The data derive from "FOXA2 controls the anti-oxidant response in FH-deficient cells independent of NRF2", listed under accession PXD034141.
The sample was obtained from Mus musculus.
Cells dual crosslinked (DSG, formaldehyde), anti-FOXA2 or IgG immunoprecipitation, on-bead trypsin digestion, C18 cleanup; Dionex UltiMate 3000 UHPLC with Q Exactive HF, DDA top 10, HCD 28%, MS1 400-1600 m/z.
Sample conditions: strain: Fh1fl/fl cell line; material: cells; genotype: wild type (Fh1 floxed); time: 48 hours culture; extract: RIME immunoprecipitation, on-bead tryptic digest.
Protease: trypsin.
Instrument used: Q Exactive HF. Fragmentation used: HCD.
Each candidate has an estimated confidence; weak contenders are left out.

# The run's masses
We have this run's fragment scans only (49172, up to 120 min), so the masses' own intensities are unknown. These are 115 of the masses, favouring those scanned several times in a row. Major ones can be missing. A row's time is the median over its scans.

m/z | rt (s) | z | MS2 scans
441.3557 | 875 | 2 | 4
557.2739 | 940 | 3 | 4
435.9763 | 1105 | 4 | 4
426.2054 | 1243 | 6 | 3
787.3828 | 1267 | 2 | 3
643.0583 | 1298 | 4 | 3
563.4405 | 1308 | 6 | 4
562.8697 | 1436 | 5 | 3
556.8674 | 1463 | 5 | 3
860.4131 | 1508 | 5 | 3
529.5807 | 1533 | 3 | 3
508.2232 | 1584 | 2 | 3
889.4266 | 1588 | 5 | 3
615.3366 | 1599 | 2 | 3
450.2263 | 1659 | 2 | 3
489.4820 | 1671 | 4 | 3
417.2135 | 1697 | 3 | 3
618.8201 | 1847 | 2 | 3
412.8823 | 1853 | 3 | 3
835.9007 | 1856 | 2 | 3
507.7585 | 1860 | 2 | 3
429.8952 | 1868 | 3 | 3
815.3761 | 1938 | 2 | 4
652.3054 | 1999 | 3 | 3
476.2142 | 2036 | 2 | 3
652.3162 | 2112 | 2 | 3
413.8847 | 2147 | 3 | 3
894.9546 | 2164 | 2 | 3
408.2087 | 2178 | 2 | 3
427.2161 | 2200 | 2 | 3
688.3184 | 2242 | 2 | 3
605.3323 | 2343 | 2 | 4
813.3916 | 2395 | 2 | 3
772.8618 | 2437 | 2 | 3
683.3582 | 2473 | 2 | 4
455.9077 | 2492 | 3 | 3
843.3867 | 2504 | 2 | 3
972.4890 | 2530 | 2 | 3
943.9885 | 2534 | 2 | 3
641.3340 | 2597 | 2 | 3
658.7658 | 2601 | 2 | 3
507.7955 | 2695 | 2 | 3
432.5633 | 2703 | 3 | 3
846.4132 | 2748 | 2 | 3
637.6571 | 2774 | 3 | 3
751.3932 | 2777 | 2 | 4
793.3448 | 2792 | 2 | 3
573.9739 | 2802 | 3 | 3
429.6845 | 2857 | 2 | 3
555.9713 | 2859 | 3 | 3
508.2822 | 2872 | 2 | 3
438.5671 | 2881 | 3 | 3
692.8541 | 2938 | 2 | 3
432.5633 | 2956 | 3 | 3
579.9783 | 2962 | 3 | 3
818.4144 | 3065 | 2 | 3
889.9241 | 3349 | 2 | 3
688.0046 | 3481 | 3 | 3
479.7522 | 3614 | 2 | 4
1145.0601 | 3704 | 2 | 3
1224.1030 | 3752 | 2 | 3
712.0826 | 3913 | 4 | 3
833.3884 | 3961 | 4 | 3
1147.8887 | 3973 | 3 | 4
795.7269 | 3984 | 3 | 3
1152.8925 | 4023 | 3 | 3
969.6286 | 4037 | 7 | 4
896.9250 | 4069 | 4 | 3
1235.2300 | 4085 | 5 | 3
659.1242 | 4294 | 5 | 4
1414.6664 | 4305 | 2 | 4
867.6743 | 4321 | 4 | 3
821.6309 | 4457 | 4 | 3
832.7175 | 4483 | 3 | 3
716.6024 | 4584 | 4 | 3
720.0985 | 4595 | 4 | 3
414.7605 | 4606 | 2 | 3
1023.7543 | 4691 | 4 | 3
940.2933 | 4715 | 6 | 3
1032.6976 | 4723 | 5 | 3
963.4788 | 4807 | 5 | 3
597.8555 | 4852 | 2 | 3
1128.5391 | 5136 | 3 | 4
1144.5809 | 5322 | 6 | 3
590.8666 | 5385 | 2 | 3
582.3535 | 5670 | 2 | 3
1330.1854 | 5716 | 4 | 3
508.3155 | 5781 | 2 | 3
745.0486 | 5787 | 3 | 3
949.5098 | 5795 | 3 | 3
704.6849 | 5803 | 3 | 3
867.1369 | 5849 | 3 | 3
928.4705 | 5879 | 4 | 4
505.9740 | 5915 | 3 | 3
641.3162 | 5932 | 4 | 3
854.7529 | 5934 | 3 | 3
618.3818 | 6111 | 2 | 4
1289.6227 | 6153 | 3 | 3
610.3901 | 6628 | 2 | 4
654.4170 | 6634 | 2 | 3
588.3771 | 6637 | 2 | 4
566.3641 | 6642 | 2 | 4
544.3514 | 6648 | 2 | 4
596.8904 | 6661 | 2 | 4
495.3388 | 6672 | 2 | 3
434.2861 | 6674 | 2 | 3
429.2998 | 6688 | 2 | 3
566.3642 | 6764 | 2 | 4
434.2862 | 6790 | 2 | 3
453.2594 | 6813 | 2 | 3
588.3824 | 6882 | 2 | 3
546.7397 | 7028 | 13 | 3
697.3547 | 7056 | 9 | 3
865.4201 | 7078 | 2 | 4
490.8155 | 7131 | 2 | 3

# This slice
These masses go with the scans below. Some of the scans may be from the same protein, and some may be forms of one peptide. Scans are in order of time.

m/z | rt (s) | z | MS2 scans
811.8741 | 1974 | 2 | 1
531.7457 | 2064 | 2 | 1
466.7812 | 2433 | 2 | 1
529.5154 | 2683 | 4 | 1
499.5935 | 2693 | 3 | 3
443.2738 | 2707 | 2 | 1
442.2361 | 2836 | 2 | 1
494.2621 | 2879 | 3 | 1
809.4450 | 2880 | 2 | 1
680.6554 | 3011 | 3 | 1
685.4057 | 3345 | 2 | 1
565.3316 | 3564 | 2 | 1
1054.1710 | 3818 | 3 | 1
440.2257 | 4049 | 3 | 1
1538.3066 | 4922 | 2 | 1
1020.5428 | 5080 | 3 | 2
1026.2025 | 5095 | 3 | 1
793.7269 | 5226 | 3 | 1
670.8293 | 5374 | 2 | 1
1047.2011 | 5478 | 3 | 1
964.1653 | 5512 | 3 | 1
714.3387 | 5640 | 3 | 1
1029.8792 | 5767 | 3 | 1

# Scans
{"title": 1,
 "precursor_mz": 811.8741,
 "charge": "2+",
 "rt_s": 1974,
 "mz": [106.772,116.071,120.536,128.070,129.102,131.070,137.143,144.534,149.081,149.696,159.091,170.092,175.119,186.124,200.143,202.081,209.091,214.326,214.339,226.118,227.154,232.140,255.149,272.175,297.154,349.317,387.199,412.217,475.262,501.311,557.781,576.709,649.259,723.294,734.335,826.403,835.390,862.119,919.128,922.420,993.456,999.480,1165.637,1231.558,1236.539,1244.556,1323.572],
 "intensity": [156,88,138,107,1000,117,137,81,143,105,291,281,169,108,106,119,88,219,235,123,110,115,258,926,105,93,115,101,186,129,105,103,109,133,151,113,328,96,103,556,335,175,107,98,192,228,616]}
Ions assigned: y1 +R = 175.12; y4 +TAQ = 475.26; y7 +GSD = 734.34; y8 +T = 835.39; y9 +S = 922.42; y10 +A = 993.46; y12 +NE = 1236.54; y13 +S = 1323.57; b3 +WIS = 387.20; a2 = 272.18; SN internal = 202.08; Imm-W = 159.09
Top candidate: WISNEASTGSDTAQR
Estimated confidence: 0.99

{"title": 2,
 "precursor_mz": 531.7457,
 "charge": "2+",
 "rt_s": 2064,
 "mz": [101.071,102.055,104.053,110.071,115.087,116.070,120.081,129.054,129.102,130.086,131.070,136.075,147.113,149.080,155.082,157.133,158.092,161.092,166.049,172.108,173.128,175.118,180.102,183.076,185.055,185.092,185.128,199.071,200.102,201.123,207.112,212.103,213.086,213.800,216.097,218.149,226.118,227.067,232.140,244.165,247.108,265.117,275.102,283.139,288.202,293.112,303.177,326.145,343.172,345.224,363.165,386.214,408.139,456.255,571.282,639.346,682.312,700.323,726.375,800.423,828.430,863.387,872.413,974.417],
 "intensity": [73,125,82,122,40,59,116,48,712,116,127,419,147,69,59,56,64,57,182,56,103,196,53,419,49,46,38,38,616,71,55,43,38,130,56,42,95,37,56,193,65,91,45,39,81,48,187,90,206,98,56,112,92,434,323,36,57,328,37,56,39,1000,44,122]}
Ions assigned: y1 +R = 175.12; y3 +AN[Ammonia-loss] = 343.17; y4 +I = 456.26; y5 +D = 571.28; y6 +E = 700.32; y7 +Y = 863.39; b2 +AQ = 200.10; b3 +Y = 363.17; y1-NH3 = 158.09; y3-NH3 = 326.15; y6-H2O = 682.31; y8-NH3 = 974.42; b2-NH3 = 183.08; a2 = 172.11; IA-CO internal = 157.13; IA internal = 185.13; YE-CO internal = 265.12; YE-H2O internal = 275.10; YE internal = 293.11; YED internal = 408.14; Imm-Q = 101.07; Imm-E = 102.06; Imm-Y = 136.08
Top candidate: AQYEDIAN[Ammonia-loss]R
Estimated confidence: 0.75
Lower-ranked matches: something else (0.25)

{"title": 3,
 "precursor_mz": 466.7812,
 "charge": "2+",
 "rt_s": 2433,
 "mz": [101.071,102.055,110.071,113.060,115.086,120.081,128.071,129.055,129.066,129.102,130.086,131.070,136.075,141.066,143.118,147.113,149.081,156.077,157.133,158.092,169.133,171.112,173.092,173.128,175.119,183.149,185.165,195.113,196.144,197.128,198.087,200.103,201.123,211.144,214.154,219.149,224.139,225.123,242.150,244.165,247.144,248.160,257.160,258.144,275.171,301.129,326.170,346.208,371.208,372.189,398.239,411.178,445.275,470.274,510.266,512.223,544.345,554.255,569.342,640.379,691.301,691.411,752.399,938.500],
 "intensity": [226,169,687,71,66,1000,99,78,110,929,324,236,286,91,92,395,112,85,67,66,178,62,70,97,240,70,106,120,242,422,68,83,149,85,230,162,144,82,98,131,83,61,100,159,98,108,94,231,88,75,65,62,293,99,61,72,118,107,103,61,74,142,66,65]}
Ions assigned: y1 +K = 147.11; y2 +Q = 275.17; y3 +A = 346.21; y4 +V = 445.28; y5 +V = 544.35; y6 +F = 691.41; b2 +QL = 242.15; y1-H2O = 129.10; y1-NH3 = 130.09; y2-H2O = 257.16; y2-NH3 = 258.14; b2-H2O = 224.14; b2-NH3 = 225.12; b3-H2O = 371.21; b3-NH3 = 372.19; b4-H2O = 470.27; b5-H2O = 569.34; b6-H2O = 640.38; a1 = 101.07; a2 = 214.15; VVAQ internal = 398.24; Imm-F = 120.08
Top candidate: QLFVVAQK
Estimated confidence: 0.99

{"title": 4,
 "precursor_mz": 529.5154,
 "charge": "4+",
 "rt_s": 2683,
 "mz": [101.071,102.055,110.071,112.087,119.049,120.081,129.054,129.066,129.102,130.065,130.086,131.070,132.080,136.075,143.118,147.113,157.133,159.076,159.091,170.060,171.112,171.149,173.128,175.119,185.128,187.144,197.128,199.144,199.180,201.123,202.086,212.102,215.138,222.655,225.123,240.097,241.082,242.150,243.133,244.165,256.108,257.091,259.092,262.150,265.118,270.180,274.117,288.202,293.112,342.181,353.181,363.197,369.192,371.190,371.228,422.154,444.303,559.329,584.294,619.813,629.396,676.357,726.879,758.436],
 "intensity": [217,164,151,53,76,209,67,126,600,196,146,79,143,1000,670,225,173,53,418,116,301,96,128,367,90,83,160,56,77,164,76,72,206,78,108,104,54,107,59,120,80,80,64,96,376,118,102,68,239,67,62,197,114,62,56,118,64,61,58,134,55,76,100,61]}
Ions assigned: y1 +R = 175.12; y3 +LR = 444.30; y3++ = 222.66; y4 +D = 559.33; y9++ = 584.29; y10++ +A = 619.81; y11++ +L = 676.36; y12++ +T = 726.88; b2 +YE = 293.11; b3 +E = 422.15; a2 = 265.12; LAG internal = 242.15; ELQ-H2O internal = 353.18; ELQ internal = 371.19; Imm-Q = 101.07; Imm-E = 102.06; Imm-H = 110.07; Imm-R-NH3 = 112.09; Imm-Y = 136.08
Top candidate: YEELQTLAGK[Glutaryl]HGDDLRR
Estimated confidence: 0.85
Lower-ranked matches: something else (0.15)

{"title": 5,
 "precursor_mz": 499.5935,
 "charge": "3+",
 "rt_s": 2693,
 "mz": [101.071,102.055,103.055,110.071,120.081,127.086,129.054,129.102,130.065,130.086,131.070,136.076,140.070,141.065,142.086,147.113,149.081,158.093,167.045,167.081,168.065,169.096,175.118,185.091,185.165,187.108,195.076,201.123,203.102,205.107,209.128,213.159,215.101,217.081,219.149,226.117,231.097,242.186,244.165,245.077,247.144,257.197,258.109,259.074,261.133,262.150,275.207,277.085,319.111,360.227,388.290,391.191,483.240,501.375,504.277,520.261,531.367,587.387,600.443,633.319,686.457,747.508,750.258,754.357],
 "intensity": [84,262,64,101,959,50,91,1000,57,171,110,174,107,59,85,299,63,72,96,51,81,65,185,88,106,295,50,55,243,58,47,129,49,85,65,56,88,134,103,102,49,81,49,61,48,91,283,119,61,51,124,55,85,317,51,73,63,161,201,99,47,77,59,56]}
Ions assigned: y1 +K = 147.11; y2 +K = 275.21; y3 +I = 388.29; y4 +L = 501.38; y5 +V = 600.44; y6 +F = 747.51; b2 +TE = 231.10; b6 = 750.26; y1-H2O = 129.10; y1-NH3 = 130.09; y2-H2O = 257.20; a2 = 203.10; FVL internal = 360.23; Imm-E = 102.06; Imm-F = 120.08
Top candidate: TEM[Oxidation]ENEFVLIKK
Estimated confidence: 0.99

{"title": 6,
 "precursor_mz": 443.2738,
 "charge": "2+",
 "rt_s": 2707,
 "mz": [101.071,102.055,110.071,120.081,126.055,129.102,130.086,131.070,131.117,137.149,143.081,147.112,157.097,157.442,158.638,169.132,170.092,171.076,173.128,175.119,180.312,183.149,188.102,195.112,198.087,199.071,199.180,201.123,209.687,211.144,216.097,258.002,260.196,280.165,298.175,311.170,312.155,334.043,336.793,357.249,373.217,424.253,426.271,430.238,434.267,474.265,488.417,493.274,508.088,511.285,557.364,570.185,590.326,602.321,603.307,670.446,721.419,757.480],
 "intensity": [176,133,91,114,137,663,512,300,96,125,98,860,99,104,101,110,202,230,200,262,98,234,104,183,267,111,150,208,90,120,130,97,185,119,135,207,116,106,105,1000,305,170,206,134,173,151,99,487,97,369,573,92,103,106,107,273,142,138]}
Ions assigned: y1 +K = 147.11; y2 +L = 260.20; y3 +P = 357.25; y5 +LS = 557.36; y6 +L = 670.45; y7 +S = 757.48; b2 +QS = 216.10; y1-H2O = 129.10; y1-NH3 = 130.09; y4-H2O = 426.27; b2-H2O = 198.09; b2-NH3 = 199.07; b3-H2O = 311.17; b3-NH3 = 312.16; b4-H2O = 424.25; b5-H2O = 511.29; b7-H2O = 721.42; a1 = 101.07; a2 = 188.10; p-H2O++ = 434.27; SL-CO internal = 173.13; PL-CO internal = 183.15; SL internal = 201.12; PL internal = 211.14; LSP-H2O internal = 280.17; LSP internal = 298.18
Top candidate: QSLLSPLK
Estimated confidence: 0.99

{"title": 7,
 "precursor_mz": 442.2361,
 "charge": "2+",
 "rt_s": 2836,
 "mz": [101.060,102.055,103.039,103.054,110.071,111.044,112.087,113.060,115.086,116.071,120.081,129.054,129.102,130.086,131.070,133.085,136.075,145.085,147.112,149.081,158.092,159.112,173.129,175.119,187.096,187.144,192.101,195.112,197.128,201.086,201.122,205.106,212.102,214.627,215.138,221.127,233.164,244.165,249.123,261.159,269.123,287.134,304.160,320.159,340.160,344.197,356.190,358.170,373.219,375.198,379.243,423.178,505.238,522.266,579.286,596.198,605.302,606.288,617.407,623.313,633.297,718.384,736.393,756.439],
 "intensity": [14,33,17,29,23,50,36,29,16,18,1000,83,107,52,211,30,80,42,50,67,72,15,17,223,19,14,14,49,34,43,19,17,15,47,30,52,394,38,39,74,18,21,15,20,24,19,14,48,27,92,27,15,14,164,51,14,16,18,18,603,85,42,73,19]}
Ions assigned: y1 +R = 175.12; y2 +E = 304.16; y3 +A = 375.20; y4 +F = 522.27; y5 +T = 623.31; y6 +L = 736.39; b2 +FL = 261.16; y1-NH3 = 158.09; y2-NH3 = 287.13; y3-NH3 = 358.17; y4-NH3 = 505.24; y5-H2O = 605.30; y5-NH3 = 606.29; y6-H2O = 718.38; b3-H2O = 344.20; a2 = 233.16; LT-CO internal = 187.14; LT-H2O internal = 197.13; AE internal = 201.09; LT internal = 215.14; TF-CO internal = 221.13; TF internal = 249.12; TFA internal = 320.16; Imm-E = 102.06; Imm-R-NH3 = 112.09; Imm-F = 120.08
Top candidate: FLTFAER
Estimated confidence: 0.99

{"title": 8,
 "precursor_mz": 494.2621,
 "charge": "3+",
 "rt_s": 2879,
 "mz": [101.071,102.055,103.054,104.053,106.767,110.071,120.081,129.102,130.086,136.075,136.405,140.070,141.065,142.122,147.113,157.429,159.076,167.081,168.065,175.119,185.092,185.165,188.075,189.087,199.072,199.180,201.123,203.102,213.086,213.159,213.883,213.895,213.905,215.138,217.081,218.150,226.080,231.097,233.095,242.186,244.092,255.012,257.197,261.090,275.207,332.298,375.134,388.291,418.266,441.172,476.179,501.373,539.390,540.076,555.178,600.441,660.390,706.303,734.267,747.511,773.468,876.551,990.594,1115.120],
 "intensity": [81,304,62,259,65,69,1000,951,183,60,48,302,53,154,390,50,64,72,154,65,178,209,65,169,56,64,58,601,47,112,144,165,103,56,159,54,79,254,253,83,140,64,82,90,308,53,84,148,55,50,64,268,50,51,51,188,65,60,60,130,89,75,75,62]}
Against scan 5, the neutral mass is about 15.99 Da lighter. Recurring here: that scan's b2, y1, y2, y3, y4, y5 and y6. Moved by the same mass: scan 5's b6 to 734.27.
Ions assigned: y1 +K = 147.11; y2 +K = 275.21; y3 +I = 388.29; y4 +L = 501.37; y5 +V = 600.44; y6 +F = 747.51; y7 +E = 876.55; y8 +N = 990.59; b2 +TE = 231.10; b6 = 734.27; y1-H2O = 129.10; y1-NH3 = 130.09; y2-H2O = 257.20; b2-H2O = 213.09; a2 = 203.10; VL-CO internal = 185.17; VL internal = 213.16; EN-H2O internal = 226.08; EM-CO internal = 233.10; IK internal = 242.19; EN internal = 244.09; EM internal = 261.09; MEN internal = 375.13; Imm-E = 102.06; Imm-M = 104.05; Imm-F = 120.08
Top candidate: TEMENEFVLIKK
Estimated confidence: 0.99

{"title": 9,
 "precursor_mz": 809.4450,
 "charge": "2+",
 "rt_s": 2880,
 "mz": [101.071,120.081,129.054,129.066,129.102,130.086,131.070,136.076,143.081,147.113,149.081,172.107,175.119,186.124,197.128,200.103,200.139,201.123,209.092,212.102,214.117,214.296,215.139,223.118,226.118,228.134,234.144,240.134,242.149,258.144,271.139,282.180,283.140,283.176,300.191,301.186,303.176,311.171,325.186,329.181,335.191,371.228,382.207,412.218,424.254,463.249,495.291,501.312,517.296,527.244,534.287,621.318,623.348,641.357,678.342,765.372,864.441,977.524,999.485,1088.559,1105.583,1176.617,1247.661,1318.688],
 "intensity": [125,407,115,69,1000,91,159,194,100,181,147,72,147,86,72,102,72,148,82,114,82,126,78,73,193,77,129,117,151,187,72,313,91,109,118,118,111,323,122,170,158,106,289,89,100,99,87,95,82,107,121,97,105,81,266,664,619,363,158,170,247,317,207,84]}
Ions assigned: y1 +K = 147.11; y2 +S = 234.14; y3 +T = 335.19; y4 +Q = 463.25; y5 +A = 534.29; y6 +S = 621.32; y7 +G = 678.34; y8 +S = 765.37; y9 +V = 864.44; y10 +L = 977.52; y11 +Q = 1105.58; y12 +A = 1176.62; y13 +A = 1247.66; y14 +A = 1318.69; b2 +LS = 201.12; b3 +V = 300.19; b4 +A = 371.23; b7 +AAQ = 641.36; y1-H2O = 129.10; y1-NH3 = 130.09; y11-NH3 = 1088.56; b3-H2O = 282.18; b5-H2O = 424.25; b6-H2O = 495.29; b7-H2O = 623.35; AA internal = 143.08; AQ-CO internal = 172.11; AQ internal = 200.10; AAA internal = 214.12; SVA-H2O internal = 240.13; QL internal = 242.15; SVA internal = 258.14; AAQ internal = 271.14; SVAA internal = 329.18; Imm-Q = 101.07
Top candidate: LSVAAAQLVSGSAQTSK
Estimated confidence: 0.99

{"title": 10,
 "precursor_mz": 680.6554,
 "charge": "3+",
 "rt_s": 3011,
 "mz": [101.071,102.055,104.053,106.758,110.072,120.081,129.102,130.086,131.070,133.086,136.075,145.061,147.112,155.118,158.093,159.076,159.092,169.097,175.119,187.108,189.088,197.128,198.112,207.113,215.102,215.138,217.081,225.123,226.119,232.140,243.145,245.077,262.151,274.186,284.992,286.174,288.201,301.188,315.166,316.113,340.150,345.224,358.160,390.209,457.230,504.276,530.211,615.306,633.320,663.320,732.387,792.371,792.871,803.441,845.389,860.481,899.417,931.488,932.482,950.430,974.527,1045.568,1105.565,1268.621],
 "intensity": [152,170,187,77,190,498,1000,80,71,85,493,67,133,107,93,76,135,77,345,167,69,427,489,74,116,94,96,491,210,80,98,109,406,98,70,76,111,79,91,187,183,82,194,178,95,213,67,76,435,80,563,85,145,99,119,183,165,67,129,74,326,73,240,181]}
Ions assigned: y1 +R = 175.12; y2 +S = 262.15; y4 +LE = 504.28; y5 +E = 633.32; y6 +V = 732.39; y7 +K = 860.48; y8 +N = 974.53; y9 +M = 1105.57; y10 +Y = 1268.62; y13++ +DEA = 792.37; y15++ +DV = 899.42; b2 +K[Glutaryl]D = 358.16; b3 +V = 457.23; y1-NH3 = 158.09; y5-H2O = 615.31; b2-H2O = 340.15; a1 = 215.14; DEA internal = 316.11; Imm-E = 102.06; Imm-M = 104.05; Imm-Y = 136.08; y13++ isotope = 792.87
Top candidate: K[Glutaryl]DVDEAYMNKVELESR
Estimated confidence: 0.90

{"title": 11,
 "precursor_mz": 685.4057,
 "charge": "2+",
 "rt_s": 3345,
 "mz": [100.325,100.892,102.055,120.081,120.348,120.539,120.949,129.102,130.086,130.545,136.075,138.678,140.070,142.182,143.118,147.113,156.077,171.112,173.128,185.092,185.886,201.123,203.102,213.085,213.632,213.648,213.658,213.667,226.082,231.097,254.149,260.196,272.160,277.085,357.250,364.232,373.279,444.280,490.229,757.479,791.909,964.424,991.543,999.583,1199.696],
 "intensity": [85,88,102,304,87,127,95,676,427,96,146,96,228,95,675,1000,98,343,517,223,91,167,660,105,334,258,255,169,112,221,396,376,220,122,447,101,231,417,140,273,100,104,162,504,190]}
Relative to scan 6, the neutral mass is about 484.26 Da heavier. Shared peaks include scan 6's y1, y2, y3 and y7.
Ions assigned: y1 +K = 147.11; y2 +L = 260.20; y3 +P = 357.25; y4 +S = 444.28; y7 +SLL = 757.48; y9 +NQ = 999.58; y11 +TV = 1199.70; b2 +AV = 171.11; b3 +T = 272.16; y1-H2O = 129.10; y1-NH3 = 130.09; b3-H2O = 254.15; a2 = 143.12; VT-CO internal = 173.13; SP internal = 185.09; VT internal = 201.12
Top candidate: AVTVNQSLLSPLK
Estimated confidence: 0.99

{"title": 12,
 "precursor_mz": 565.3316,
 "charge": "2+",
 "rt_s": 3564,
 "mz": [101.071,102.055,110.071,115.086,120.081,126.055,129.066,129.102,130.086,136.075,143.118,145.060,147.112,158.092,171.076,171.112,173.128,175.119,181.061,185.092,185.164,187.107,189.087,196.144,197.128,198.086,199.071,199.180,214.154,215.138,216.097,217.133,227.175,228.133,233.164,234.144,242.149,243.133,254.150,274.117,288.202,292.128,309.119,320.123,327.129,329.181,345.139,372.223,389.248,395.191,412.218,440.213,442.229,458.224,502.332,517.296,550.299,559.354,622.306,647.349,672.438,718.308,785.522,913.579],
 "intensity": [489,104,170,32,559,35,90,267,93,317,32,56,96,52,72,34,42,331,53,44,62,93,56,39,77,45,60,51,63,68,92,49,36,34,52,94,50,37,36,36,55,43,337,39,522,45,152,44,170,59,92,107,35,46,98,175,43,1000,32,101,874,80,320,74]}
Ions assigned: y1 +R = 175.12; y2 +L = 288.20; y3 +T = 389.25; y4 +I = 502.33; y5 +G = 559.35; y6 +L = 672.44; y7 +I = 785.52; y8 +Q = 913.58; b3 +ESQ = 345.14; b4 +I = 458.22; y1-NH3 = 158.09; y3-NH3 = 372.22; b2-H2O = 199.07; b3-H2O = 327.13; b4-H2O = 440.21; a1 = 102.06; a2 = 189.09; LG-CO internal = 143.12; LG internal = 171.11; IT-H2O internal = 197.13; SQ-H2O internal = 198.09; IL-CO internal = 199.18; QI-CO internal = 214.15; IT internal = 215.14; SQ internal = 216.10; IL internal = 227.18; QI internal = 242.15; SQI internal = 329.18; Imm-Q = 101.07
Top candidate: ESQILGITLR
Estimated confidence: 0.99

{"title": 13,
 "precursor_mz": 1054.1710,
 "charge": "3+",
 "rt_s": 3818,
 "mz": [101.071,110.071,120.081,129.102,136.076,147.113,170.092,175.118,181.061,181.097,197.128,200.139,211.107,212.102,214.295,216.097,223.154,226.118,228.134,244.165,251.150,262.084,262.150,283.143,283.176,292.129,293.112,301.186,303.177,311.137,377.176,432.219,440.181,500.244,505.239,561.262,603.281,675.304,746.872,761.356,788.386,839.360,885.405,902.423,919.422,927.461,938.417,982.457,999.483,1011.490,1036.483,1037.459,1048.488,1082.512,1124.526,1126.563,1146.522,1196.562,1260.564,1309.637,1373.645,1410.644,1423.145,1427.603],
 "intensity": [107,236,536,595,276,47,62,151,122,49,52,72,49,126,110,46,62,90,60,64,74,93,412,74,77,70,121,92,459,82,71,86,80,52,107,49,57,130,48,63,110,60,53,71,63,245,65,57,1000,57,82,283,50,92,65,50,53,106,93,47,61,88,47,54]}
Ions assigned: y1 +R = 175.12; y2 +S = 262.15; y3 +N[Deamidated] = 377.18; y7 = 839.36; y8 +V = 938.42; y10 +SV = 1124.53; y13 +SDT = 1427.60; y26+++ = 1011.49; b12++ = 746.87; a1 = 101.07; p-NH3+++ = 1048.49; Imm-H = 110.07
Top candidate: QIHEEEIRELQSQISDTSVVLSM[Oxidation]DN[Deamidated]SR
Estimated confidence: 0.90

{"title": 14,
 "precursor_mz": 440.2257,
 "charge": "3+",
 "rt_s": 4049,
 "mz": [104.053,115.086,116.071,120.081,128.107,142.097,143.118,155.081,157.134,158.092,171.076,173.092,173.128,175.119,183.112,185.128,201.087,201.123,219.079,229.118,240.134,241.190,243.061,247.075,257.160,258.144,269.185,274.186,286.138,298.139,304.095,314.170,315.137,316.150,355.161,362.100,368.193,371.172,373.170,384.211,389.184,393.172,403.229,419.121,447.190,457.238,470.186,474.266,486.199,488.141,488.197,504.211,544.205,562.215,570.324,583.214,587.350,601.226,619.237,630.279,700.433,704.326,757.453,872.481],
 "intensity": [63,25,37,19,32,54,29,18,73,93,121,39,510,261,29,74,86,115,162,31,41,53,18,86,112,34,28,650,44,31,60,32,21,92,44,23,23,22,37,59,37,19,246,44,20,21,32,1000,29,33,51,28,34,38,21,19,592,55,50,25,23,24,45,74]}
Ions assigned: y1 +R = 175.12; y2 +V = 274.19; y3 +E = 403.23; y4 +A = 474.27; y5 +I = 587.35; y6 +I = 700.43; y7 +G = 757.45; y8 +D = 872.48; b2 +SL = 201.12; b3 +D = 316.15; b4 +M = 447.19; b5 +D = 562.22; b6 +G = 619.24; y1-NH3 = 158.09; y2-NH3 = 257.16; y4-NH3 = 457.24; y5-NH3 = 570.32; b2-H2O = 183.11; b3-H2O = 298.14; b5-H2O = 544.21; b6-H2O = 601.23; a2 = 173.13; IA-CO internal = 157.13; AE-CO internal = 173.09; IA internal = 185.13; AE internal = 201.09; DM-CO internal = 219.08; LD internal = 229.12; DM internal = 247.08; DGI internal = 286.14; MDG internal = 304.10; IAE internal = 314.17; DMD internal = 362.10; DMDG internal = 419.12; Imm-M = 104.05
Top candidate: SLDMDGIIAEVR
Estimated confidence: 0.99

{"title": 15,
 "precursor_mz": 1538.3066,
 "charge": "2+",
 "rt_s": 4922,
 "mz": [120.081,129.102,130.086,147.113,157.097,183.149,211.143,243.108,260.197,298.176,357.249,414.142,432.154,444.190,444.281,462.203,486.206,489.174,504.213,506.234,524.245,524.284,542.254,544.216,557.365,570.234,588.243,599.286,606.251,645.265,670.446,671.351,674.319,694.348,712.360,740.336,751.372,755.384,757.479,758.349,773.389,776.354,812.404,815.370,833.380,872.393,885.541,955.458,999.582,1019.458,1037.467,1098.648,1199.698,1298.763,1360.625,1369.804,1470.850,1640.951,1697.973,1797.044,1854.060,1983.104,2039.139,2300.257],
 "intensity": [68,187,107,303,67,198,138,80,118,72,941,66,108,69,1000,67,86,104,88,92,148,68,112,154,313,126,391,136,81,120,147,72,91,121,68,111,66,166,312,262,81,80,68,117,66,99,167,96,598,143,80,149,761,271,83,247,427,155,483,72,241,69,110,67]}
Compared with scan 11, this peptide measures about 1705.80 Da heavier. Recurring here: scan 11's y1, y2, y3, y4, y7, y9 and y11.
Ions assigned: y1 +K = 147.11; y2 +L = 260.20; y3 +P = 357.25; y4 +S = 444.28; y5 +L = 557.37; y6 +L = 670.45; y7 +S = 757.48; y8 +Q = 885.54; y9 +N = 999.58; y10 +V = 1098.65; y11 +T = 1199.70; y12 +V = 1298.76; y13 +A = 1369.80; y14 +T = 1470.85; y16 +GI = 1640.95; y17 +G = 1697.97; y18 +V = 1797.04; y19 +G = 1854.06; y22 +GGA = 2039.14; y25 +GGF = 2300.26; b7 = 606.25; b9 +GL = 776.35; b10 +G = 833.38; b12 +GF = 1037.47; y1-H2O = 129.10; y1-NH3 = 130.09; b5-H2O = 432.15; b6-H2O = 489.17; b7-CH4SO = 542.25; b7-H2O = 588.24; b8-H2O = 645.27; b9-CH4SO = 712.36; b9-H2O = 758.35; b10-H2O = 815.37; b11-H2O = 872.39; b12-H2O = 1019.46; b17-H2O = 1360.63; GV internal = 157.10; PL-CO internal = 183.15; PL internal = 211.14; NQ internal = 243.11; LSP internal = 298.18; Imm-F = 120.08
Top candidate: GSM[Oxidation]GTGVGLGGFGGAGVGGITAVTVNQSLLSPLK
Estimated confidence: 0.99

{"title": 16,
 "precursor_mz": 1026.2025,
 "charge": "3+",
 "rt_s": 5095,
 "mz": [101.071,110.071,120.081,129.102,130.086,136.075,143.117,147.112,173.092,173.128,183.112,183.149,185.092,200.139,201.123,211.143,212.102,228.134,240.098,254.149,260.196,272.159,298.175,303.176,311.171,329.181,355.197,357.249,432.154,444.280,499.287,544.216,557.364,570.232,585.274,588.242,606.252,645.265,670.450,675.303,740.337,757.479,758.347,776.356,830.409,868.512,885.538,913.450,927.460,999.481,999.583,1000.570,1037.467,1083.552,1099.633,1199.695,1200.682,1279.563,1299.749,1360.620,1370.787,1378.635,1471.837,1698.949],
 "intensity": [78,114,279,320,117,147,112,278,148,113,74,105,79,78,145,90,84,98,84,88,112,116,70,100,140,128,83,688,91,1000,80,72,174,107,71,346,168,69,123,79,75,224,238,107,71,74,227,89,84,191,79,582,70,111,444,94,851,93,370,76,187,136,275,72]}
Compared with scan 15, the neutral mass is about 0.99 Da heavier. The peaks in common include that scan's y1, y2, y3, y4, y5, y6, y7 and y8. Moved by the same mass: scan 15's y9 to 1000.57, y10 to 1099.63, y11 to 1200.68, y12 to 1299.75, y13 to 1370.79.
Ions assigned: y1 +K = 147.11; y2 +L = 260.20; y3 +P = 357.25; y4 +S = 444.28; y5 +L = 557.36; y6 +L = 670.45; y7 +S = 757.48; y8 +Q = 885.54; y9 +N[Deamidated] = 1000.57; y10 +V = 1099.63; y11 +T = 1200.68; y12 +V = 1299.75; y13 +A = 1370.79; y14 +T = 1471.84; y17 +GGI = 1698.95; b7 = 606.25; b9 +GL = 776.36; b12 +GGF = 1037.47; b16 = 1279.56; b17 +V = 1378.64; y1-H2O = 129.10; y1-NH3 = 130.09; y8-NH3 = 868.51; b5-H2O = 432.15; b7-H2O = 588.24; b8-H2O = 645.27; b9-H2O = 758.35; b17-H2O = 1360.62; TA internal = 173.09; VT-CO internal = 173.13; VT-H2O internal = 183.11; PL-CO internal = 183.15; SP internal = 185.09; VT internal = 201.12; PL internal = 211.14; GLG internal = 228.13; GIT-H2O internal = 254.15; GIT internal = 272.16; LSP internal = 298.18; QSL-H2O internal = 311.17; QSL internal = 329.18; Imm-Q = 101.07; Imm-F = 120.08
Top candidate: GSM[Oxidation]GTGVGLGGFGGAGVGGITAVTVN[Deamidated]QSLLSPLK
Estimated confidence: 0.98

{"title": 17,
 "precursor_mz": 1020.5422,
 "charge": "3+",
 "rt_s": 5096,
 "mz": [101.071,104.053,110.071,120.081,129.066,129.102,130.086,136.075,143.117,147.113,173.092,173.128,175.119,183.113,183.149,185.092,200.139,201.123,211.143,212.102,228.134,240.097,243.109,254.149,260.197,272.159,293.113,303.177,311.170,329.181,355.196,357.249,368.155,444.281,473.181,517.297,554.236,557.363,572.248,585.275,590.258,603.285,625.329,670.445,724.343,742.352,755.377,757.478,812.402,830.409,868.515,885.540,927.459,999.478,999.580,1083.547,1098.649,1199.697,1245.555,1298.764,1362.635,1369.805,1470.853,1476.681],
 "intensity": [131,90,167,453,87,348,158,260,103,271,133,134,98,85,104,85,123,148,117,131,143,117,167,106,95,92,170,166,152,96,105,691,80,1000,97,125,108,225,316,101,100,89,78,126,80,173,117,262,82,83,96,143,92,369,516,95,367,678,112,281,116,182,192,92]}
Compared with scan 15, this peptide measures about 15.99 Da lighter. The peaks in common include scan 15's y7, y8, y9, y10, y11, y12, y13 and y14. Moved by the same mass: that scan's b7 to 590.26.
Ions assigned: y1 +K = 147.11; y2 +L = 260.20; y3 +P = 357.25; y4 +S = 444.28; y5 +L = 557.36; y6 +L = 670.45; y7 +S = 757.48; y8 +Q = 885.54; y9 +N = 999.58; y10 +V = 1098.65; y11 +T = 1199.70; y12 +V = 1298.76; y13 +A = 1369.81; y14 +T = 1470.85; b7 = 590.26; b17 = 1362.64; b19 +GG = 1476.68; y1-H2O = 129.10; y1-NH3 = 130.09; y8-NH3 = 868.52; b6-H2O = 473.18; b7-H2O = 572.25; b9-H2O = 742.35; b16-H2O = 1245.56; GA internal = 129.07; TA internal = 173.09; VT-CO internal = 173.13; VT-H2O internal = 183.11; PL-CO internal = 183.15; SP internal = 185.09; VT internal = 201.12; PL internal = 211.14; GLG internal = 228.13; NQ internal = 243.11; GIT-H2O internal = 254.15; GIT internal = 272.16; QSL-H2O internal = 311.17; QSL internal = 329.18; Imm-Q = 101.07; Imm-M = 104.05; Imm-F = 120.08
Top candidate: GSMGTGVGLGGFGGAGVGGITAVTVNQSLLSPLK
Estimated confidence: 0.99

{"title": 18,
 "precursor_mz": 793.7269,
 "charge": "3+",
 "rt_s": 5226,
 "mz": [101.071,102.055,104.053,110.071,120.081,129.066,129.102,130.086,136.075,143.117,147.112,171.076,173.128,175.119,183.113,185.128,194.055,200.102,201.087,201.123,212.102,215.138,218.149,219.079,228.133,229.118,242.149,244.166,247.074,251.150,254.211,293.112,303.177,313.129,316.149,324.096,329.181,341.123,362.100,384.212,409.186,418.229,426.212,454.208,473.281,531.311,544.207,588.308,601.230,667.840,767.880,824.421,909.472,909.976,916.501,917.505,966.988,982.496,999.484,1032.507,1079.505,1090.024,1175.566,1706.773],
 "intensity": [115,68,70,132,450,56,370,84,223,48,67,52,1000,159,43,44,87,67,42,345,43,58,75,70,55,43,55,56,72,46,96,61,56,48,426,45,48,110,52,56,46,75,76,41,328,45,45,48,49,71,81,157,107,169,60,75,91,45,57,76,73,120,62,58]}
Relative to scan 14, the neutral mass is about 1060.50 Da heavier. Recurring here: that scan's b2, b3 and y1.
Ions assigned: y1 +R = 175.12; y4 +IAN = 473.28; y5 +D = 588.31; y9 = 1079.51; y11++ +VR = 667.84; y13++ +AE = 767.88; y14++ +I = 824.42; y16++ +GI = 909.47; y17++ +D = 966.99; y18++ +M = 1032.51; y19++ +D = 1090.02; b2 +SL = 201.12; b3 +D = 316.15; b2-H2O = 183.11; b5-H2O = 544.21; b6-H2O = 601.23; a2 = 173.13; IA internal = 185.13; AQ internal = 200.10; AE internal = 201.09; DM-CO internal = 219.08; LD internal = 229.12; DM internal = 247.07; YE internal = 293.11; DMD internal = 362.10; Imm-Q = 101.07; Imm-E = 102.06; Imm-M = 104.05; Imm-Y = 136.08; y16++ isotope = 909.98
Top candidate: SLDMDGIIAEVRAQYEDIANR
Estimated confidence: 0.99

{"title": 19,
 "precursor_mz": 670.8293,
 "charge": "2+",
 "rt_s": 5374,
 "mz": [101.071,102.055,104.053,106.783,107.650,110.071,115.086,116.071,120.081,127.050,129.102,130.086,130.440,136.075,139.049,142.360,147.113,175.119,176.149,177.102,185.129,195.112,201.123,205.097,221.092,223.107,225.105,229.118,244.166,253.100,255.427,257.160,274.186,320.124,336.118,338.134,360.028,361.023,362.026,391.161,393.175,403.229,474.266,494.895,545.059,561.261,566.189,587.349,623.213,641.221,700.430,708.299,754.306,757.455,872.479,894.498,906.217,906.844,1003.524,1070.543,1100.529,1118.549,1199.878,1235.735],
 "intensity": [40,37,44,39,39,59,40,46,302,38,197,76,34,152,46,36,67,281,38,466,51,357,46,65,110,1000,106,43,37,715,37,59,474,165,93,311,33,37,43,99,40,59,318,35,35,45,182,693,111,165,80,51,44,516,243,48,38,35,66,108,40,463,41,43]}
Relative to scan 14, this peptide measures about 21.99 Da heavier. The peaks in common include scan 14's y1, y2, y3, y4, y5, y6, y7 and y8. Shifted by that mass: that scan's b3 to 338.13, b6 to 641.22.
Ions assigned: y1 +R = 175.12; y2 +V = 274.19; y3 +E = 403.23; y4 +A = 474.27; y5 +I = 587.35; y6 +I = 700.43; y7 +G = 757.46; y8 +D = 872.48; y9 +M = 1003.52; b2 +SL = 201.12; b3 +D[Cation:Na] = 338.13; b6 +MDG = 641.22; b7 +I = 754.31; y2-NH3 = 257.16; b3-H2O = 320.12; b5-H2O = 566.19; b6-H2O = 623.21; IA internal = 185.13; EV internal = 229.12; Imm-E = 102.06; Imm-M = 104.05
Top candidate: SLDMDGIIAEVR with a sodium ion in place of a proton (+21.982 Da); the site is not settled
Estimated confidence: 0.90

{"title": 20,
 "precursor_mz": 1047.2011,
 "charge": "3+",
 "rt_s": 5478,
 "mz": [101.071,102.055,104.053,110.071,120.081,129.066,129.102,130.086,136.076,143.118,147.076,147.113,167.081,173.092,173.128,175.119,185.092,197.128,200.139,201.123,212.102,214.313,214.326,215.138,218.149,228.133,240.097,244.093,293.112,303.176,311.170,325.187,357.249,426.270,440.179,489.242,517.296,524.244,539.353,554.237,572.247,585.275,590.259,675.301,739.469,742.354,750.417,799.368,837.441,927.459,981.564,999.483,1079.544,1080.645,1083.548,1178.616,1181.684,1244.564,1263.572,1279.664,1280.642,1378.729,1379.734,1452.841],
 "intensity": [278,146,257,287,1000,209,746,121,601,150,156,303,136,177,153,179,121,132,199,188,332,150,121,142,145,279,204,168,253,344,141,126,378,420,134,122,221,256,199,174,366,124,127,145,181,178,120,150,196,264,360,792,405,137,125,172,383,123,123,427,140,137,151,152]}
Relative to scan 17, this peptide measures about 79.98 Da heavier. Shared peaks include scan 17's b7, y1 and y3. Moved by the same mass: scan 17's y4 to 524.24, y6 to 750.42, y7 to 837.44, y9 to 1079.54, y10 to 1178.62.
Ions assigned: y1 +K = 147.11; y3 +PL = 357.25; y4 +S[Phospho] = 524.24; y6 +LL = 750.42; y7 +S = 837.44; y9 +NQ = 1079.54; y10 +V = 1178.62; y11 +T = 1279.66; y12 +V = 1378.73; b7 = 590.26; b16 = 1263.57; y1-H2O = 129.10; y1-NH3 = 130.09; y4-H3PO4 = 426.27; y5-H3PO4 = 539.35; y7-H3PO4 = 739.47; y9-H3PO4 = 981.56; y10-H3PO4 = 1080.65; y11-H3PO4 = 1181.68; y14-H3PO4 = 1452.84; b7-H2O = 572.25; b9-H2O = 742.35; b10-H2O = 799.37; GA internal = 129.07; TA internal = 173.09; VT-CO internal = 173.13; IT-H2O internal = 197.13; VT internal = 201.12; IT internal = 215.14; GLG internal = 228.13; Imm-Q = 101.07; Imm-M = 104.05; Imm-F = 120.08; y12 isotope = 1379.73
Top candidate: GSMGTGVGLGGFGGAGVGGITAVTVNQSLLS[Phospho]PLK
Estimated confidence: 0.90

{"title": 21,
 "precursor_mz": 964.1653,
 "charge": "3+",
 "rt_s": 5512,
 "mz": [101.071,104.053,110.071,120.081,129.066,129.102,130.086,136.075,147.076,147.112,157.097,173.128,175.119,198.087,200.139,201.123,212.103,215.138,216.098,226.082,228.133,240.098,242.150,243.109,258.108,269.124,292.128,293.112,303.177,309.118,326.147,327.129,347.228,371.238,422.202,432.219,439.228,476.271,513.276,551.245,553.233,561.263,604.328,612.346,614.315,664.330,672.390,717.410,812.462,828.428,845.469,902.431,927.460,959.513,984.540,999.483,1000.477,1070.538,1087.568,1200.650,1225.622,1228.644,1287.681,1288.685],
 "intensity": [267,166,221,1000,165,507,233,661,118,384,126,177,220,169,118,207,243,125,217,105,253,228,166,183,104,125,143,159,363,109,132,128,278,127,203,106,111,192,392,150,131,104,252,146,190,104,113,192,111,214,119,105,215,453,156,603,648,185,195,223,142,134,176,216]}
Ions assigned: y1 +K = 147.11; y3 +SL = 347.23; y4 +E = 476.27; y5 +Q = 604.33; y6 +L = 717.41; y7 +Q = 845.47; y8 +N = 959.51; y9 +Q = 1087.57; y10 +L = 1200.65; y11 +S = 1287.68; y21++ = 1225.62; b3 +GPG = 212.10; b4 +N = 326.15; b5 +L = 439.23; b8 +ELF = 828.43; y1-H2O = 129.10; y1-NH3 = 130.09; y9-NH3 = 1070.54; b4-NH3 = 309.12; b5-NH3 = 422.20; b6-NH3 = 551.25; b7-NH3 = 664.33; PGN internal = 269.12; Imm-Q = 101.07; Imm-M = 104.05; Imm-F = 120.08; y11 isotope = 1288.69
Top candidate: GPGNLELFSLQSLNMSLQNQLQESLK selected as M+2
Estimated confidence: 0.75
Lower-ranked matches: GPGNLELFSLQSLN[Deamidated]MSLQNQLQESLK selected as M+1 (0.20)

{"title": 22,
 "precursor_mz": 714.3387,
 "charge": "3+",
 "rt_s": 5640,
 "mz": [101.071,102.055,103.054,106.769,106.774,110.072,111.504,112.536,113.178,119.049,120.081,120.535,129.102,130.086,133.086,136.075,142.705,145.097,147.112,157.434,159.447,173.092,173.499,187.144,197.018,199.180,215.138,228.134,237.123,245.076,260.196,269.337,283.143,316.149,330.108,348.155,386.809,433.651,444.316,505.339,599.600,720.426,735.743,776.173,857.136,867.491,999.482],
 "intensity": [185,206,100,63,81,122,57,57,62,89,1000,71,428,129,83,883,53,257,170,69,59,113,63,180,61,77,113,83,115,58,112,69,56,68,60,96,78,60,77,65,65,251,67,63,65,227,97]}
Ions assigned: y1 +K = 147.11; y2 +L = 260.20; y3++ +L = 187.14; y4 +A = 444.32; y6 +FE = 720.43; y7 +F = 867.49; b2 +TA = 173.09; y1-H2O = 129.10; y1-NH3 = 130.09; a2 = 145.10; DE internal = 245.08; FEA internal = 348.16; Imm-E = 102.06; Imm-F = 120.08; Imm-Y = 136.08
Top candidate: TASYDEDVETYFFEALLK
Estimated confidence: 0.90

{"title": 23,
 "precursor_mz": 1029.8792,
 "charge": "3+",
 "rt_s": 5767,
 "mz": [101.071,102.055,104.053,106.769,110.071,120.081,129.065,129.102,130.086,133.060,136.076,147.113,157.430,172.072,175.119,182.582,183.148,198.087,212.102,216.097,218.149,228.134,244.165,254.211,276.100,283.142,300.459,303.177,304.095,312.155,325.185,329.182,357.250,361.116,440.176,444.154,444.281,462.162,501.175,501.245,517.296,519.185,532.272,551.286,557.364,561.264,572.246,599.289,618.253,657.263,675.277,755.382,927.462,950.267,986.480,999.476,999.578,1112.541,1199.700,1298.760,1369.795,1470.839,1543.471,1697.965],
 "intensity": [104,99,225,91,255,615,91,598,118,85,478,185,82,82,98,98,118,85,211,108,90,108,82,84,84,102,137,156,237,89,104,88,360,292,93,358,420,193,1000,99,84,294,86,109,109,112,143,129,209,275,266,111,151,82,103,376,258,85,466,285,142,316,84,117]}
Ions assigned: y1 +K = 147.11; y3 +PL = 357.25; y4 +S = 444.28; y5 +L = 557.36; y9 = 999.58; y11 +TV = 1199.70; y12 +V = 1298.76; y13 +A = 1369.80; y14 +T = 1470.84; y17 +GGI = 1697.97; b3 +[Formyl]-GSM = 304.10; b4 +G = 361.12; b5 +T = 462.16; b6 +G = 519.19; b7 +V = 618.25; b8 +G = 675.28; y1-H2O = 129.10; y1-NH3 = 130.09; b5-H2O = 444.15; b6-H2O = 501.18; b8-H2O = 657.26; a3 = 276.10; GA internal = 129.07; QS-H2O internal = 198.09; QS internal = 216.10; GLG internal = 228.13; QSL internal = 329.18; Imm-Q = 101.07; Imm-M = 104.05; Imm-F = 120.08
Top candidate: [Formyl]-GSMGTGVGLGGFGGAGVGGITAVTVNQSLLSPLK
Estimated confidence: 0.40
Lower-ranked matches: something else (0.60)

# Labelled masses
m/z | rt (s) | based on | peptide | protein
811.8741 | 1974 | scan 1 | WISNEASTGSDTAQR | Ccdc14
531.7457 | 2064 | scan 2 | AQYEDIAN[Ammonia-loss]R (uncertain) | Krt8 (or a close relative), if the peptide is right
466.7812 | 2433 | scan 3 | QLFVVAQK | Utp11
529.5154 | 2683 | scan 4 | YEELQTLAGK[Glutaryl]HGDDLRR | Krt8 (or a close relative)
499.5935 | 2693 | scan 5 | TEM[Oxidation]ENEFVLIKK | Krt8 (or a close relative)
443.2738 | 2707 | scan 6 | QSLLSPLK | Krt8 (or a close relative)
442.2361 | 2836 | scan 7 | FLTFAER | Utp20
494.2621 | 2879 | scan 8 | TEMENEFVLIKK | Krt8 (or a close relative)
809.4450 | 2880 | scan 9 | LSVAAAQLVSGSAQTSK | Ccdc14
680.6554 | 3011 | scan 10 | K[Glutaryl]DVDEAYMNKVELESR | Krt8 (or a close relative)
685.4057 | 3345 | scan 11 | AVTVNQSLLSPLK | Krt8 (or a close relative)
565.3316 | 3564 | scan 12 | ESQILGITLR | Ccdc14
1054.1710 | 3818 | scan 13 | QIHEEEIRELQSQISDTSVVLSM[Oxidation]DN[Deamidated]SR | Krt8 (or a close relative)
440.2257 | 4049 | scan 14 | SLDMDGIIAEVR | Krt8 (or a close relative)
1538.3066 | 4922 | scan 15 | GSM[Oxidation]GTGVGLGGFGGAGVGGITAVTVNQSLLSPLK | Krt8 (or a close relative)
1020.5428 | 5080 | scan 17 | GSMGTGVGLGGFGGAGVGGITAVTVNQSLLSPLK | Krt8 (or a close relative)
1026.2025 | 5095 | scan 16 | GSM[Oxidation]GTGVGLGGFGGAGVGGITAVTVN[Deamidated]QSLLSPLK | Krt8 (or a close relative)
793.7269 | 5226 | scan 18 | SLDMDGIIAEVRAQYEDIANR | Krt8 (or a close relative)
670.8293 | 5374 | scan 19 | SLDMDGIIAEVR plus a sodium ion in place of a proton (+21.982 Da), site not determined | Krt8 (or a close relative)
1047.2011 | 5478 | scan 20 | GSMGTGVGLGGFGGAGVGGITAVTVNQSLLS[Phospho]PLK | Krt8 (or a close relative)
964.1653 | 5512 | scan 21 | GPGNLELFSLQSLNMSLQNQLQESLK selected as M+2 (uncertain) | Ccdc14
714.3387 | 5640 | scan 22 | TASYDEDVETYFFEALLK | Utp20
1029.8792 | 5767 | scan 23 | [Formyl]-GSMGTGVGLGGFGGAGVGGITAVTVNQSLLSPLK (only a guess) | Krt8 (or a close relative), if the peptide is right

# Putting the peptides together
- Scans 1, 9, 12 and 21: 4 peptides of Coiled-coil domain-containing protein 14 (Ccdc14, Q8K2J4). These scans cover residues 171-185, 504-529, 604-613 and 786-802 of its 934 residues.
- Scans 4, 5, 6, 8, 10, 11, 13, 14, 15, 16, 17, 18, 19 and 20: 9 peptides of Keratin, type II cytoskeletal 8 (Krt8, P11679). These scans cover residues 50-83, 193-219, 232-279 and 292-308 of its 490 residues. Scans 2 and 23 may belong here too.
- Scans 7 and 22: 2 peptides of Small subunit processome component 20 homolog (Utp20, Q5XG71). These scans cover residues 16-22 and 37-54 of its 2788 residues.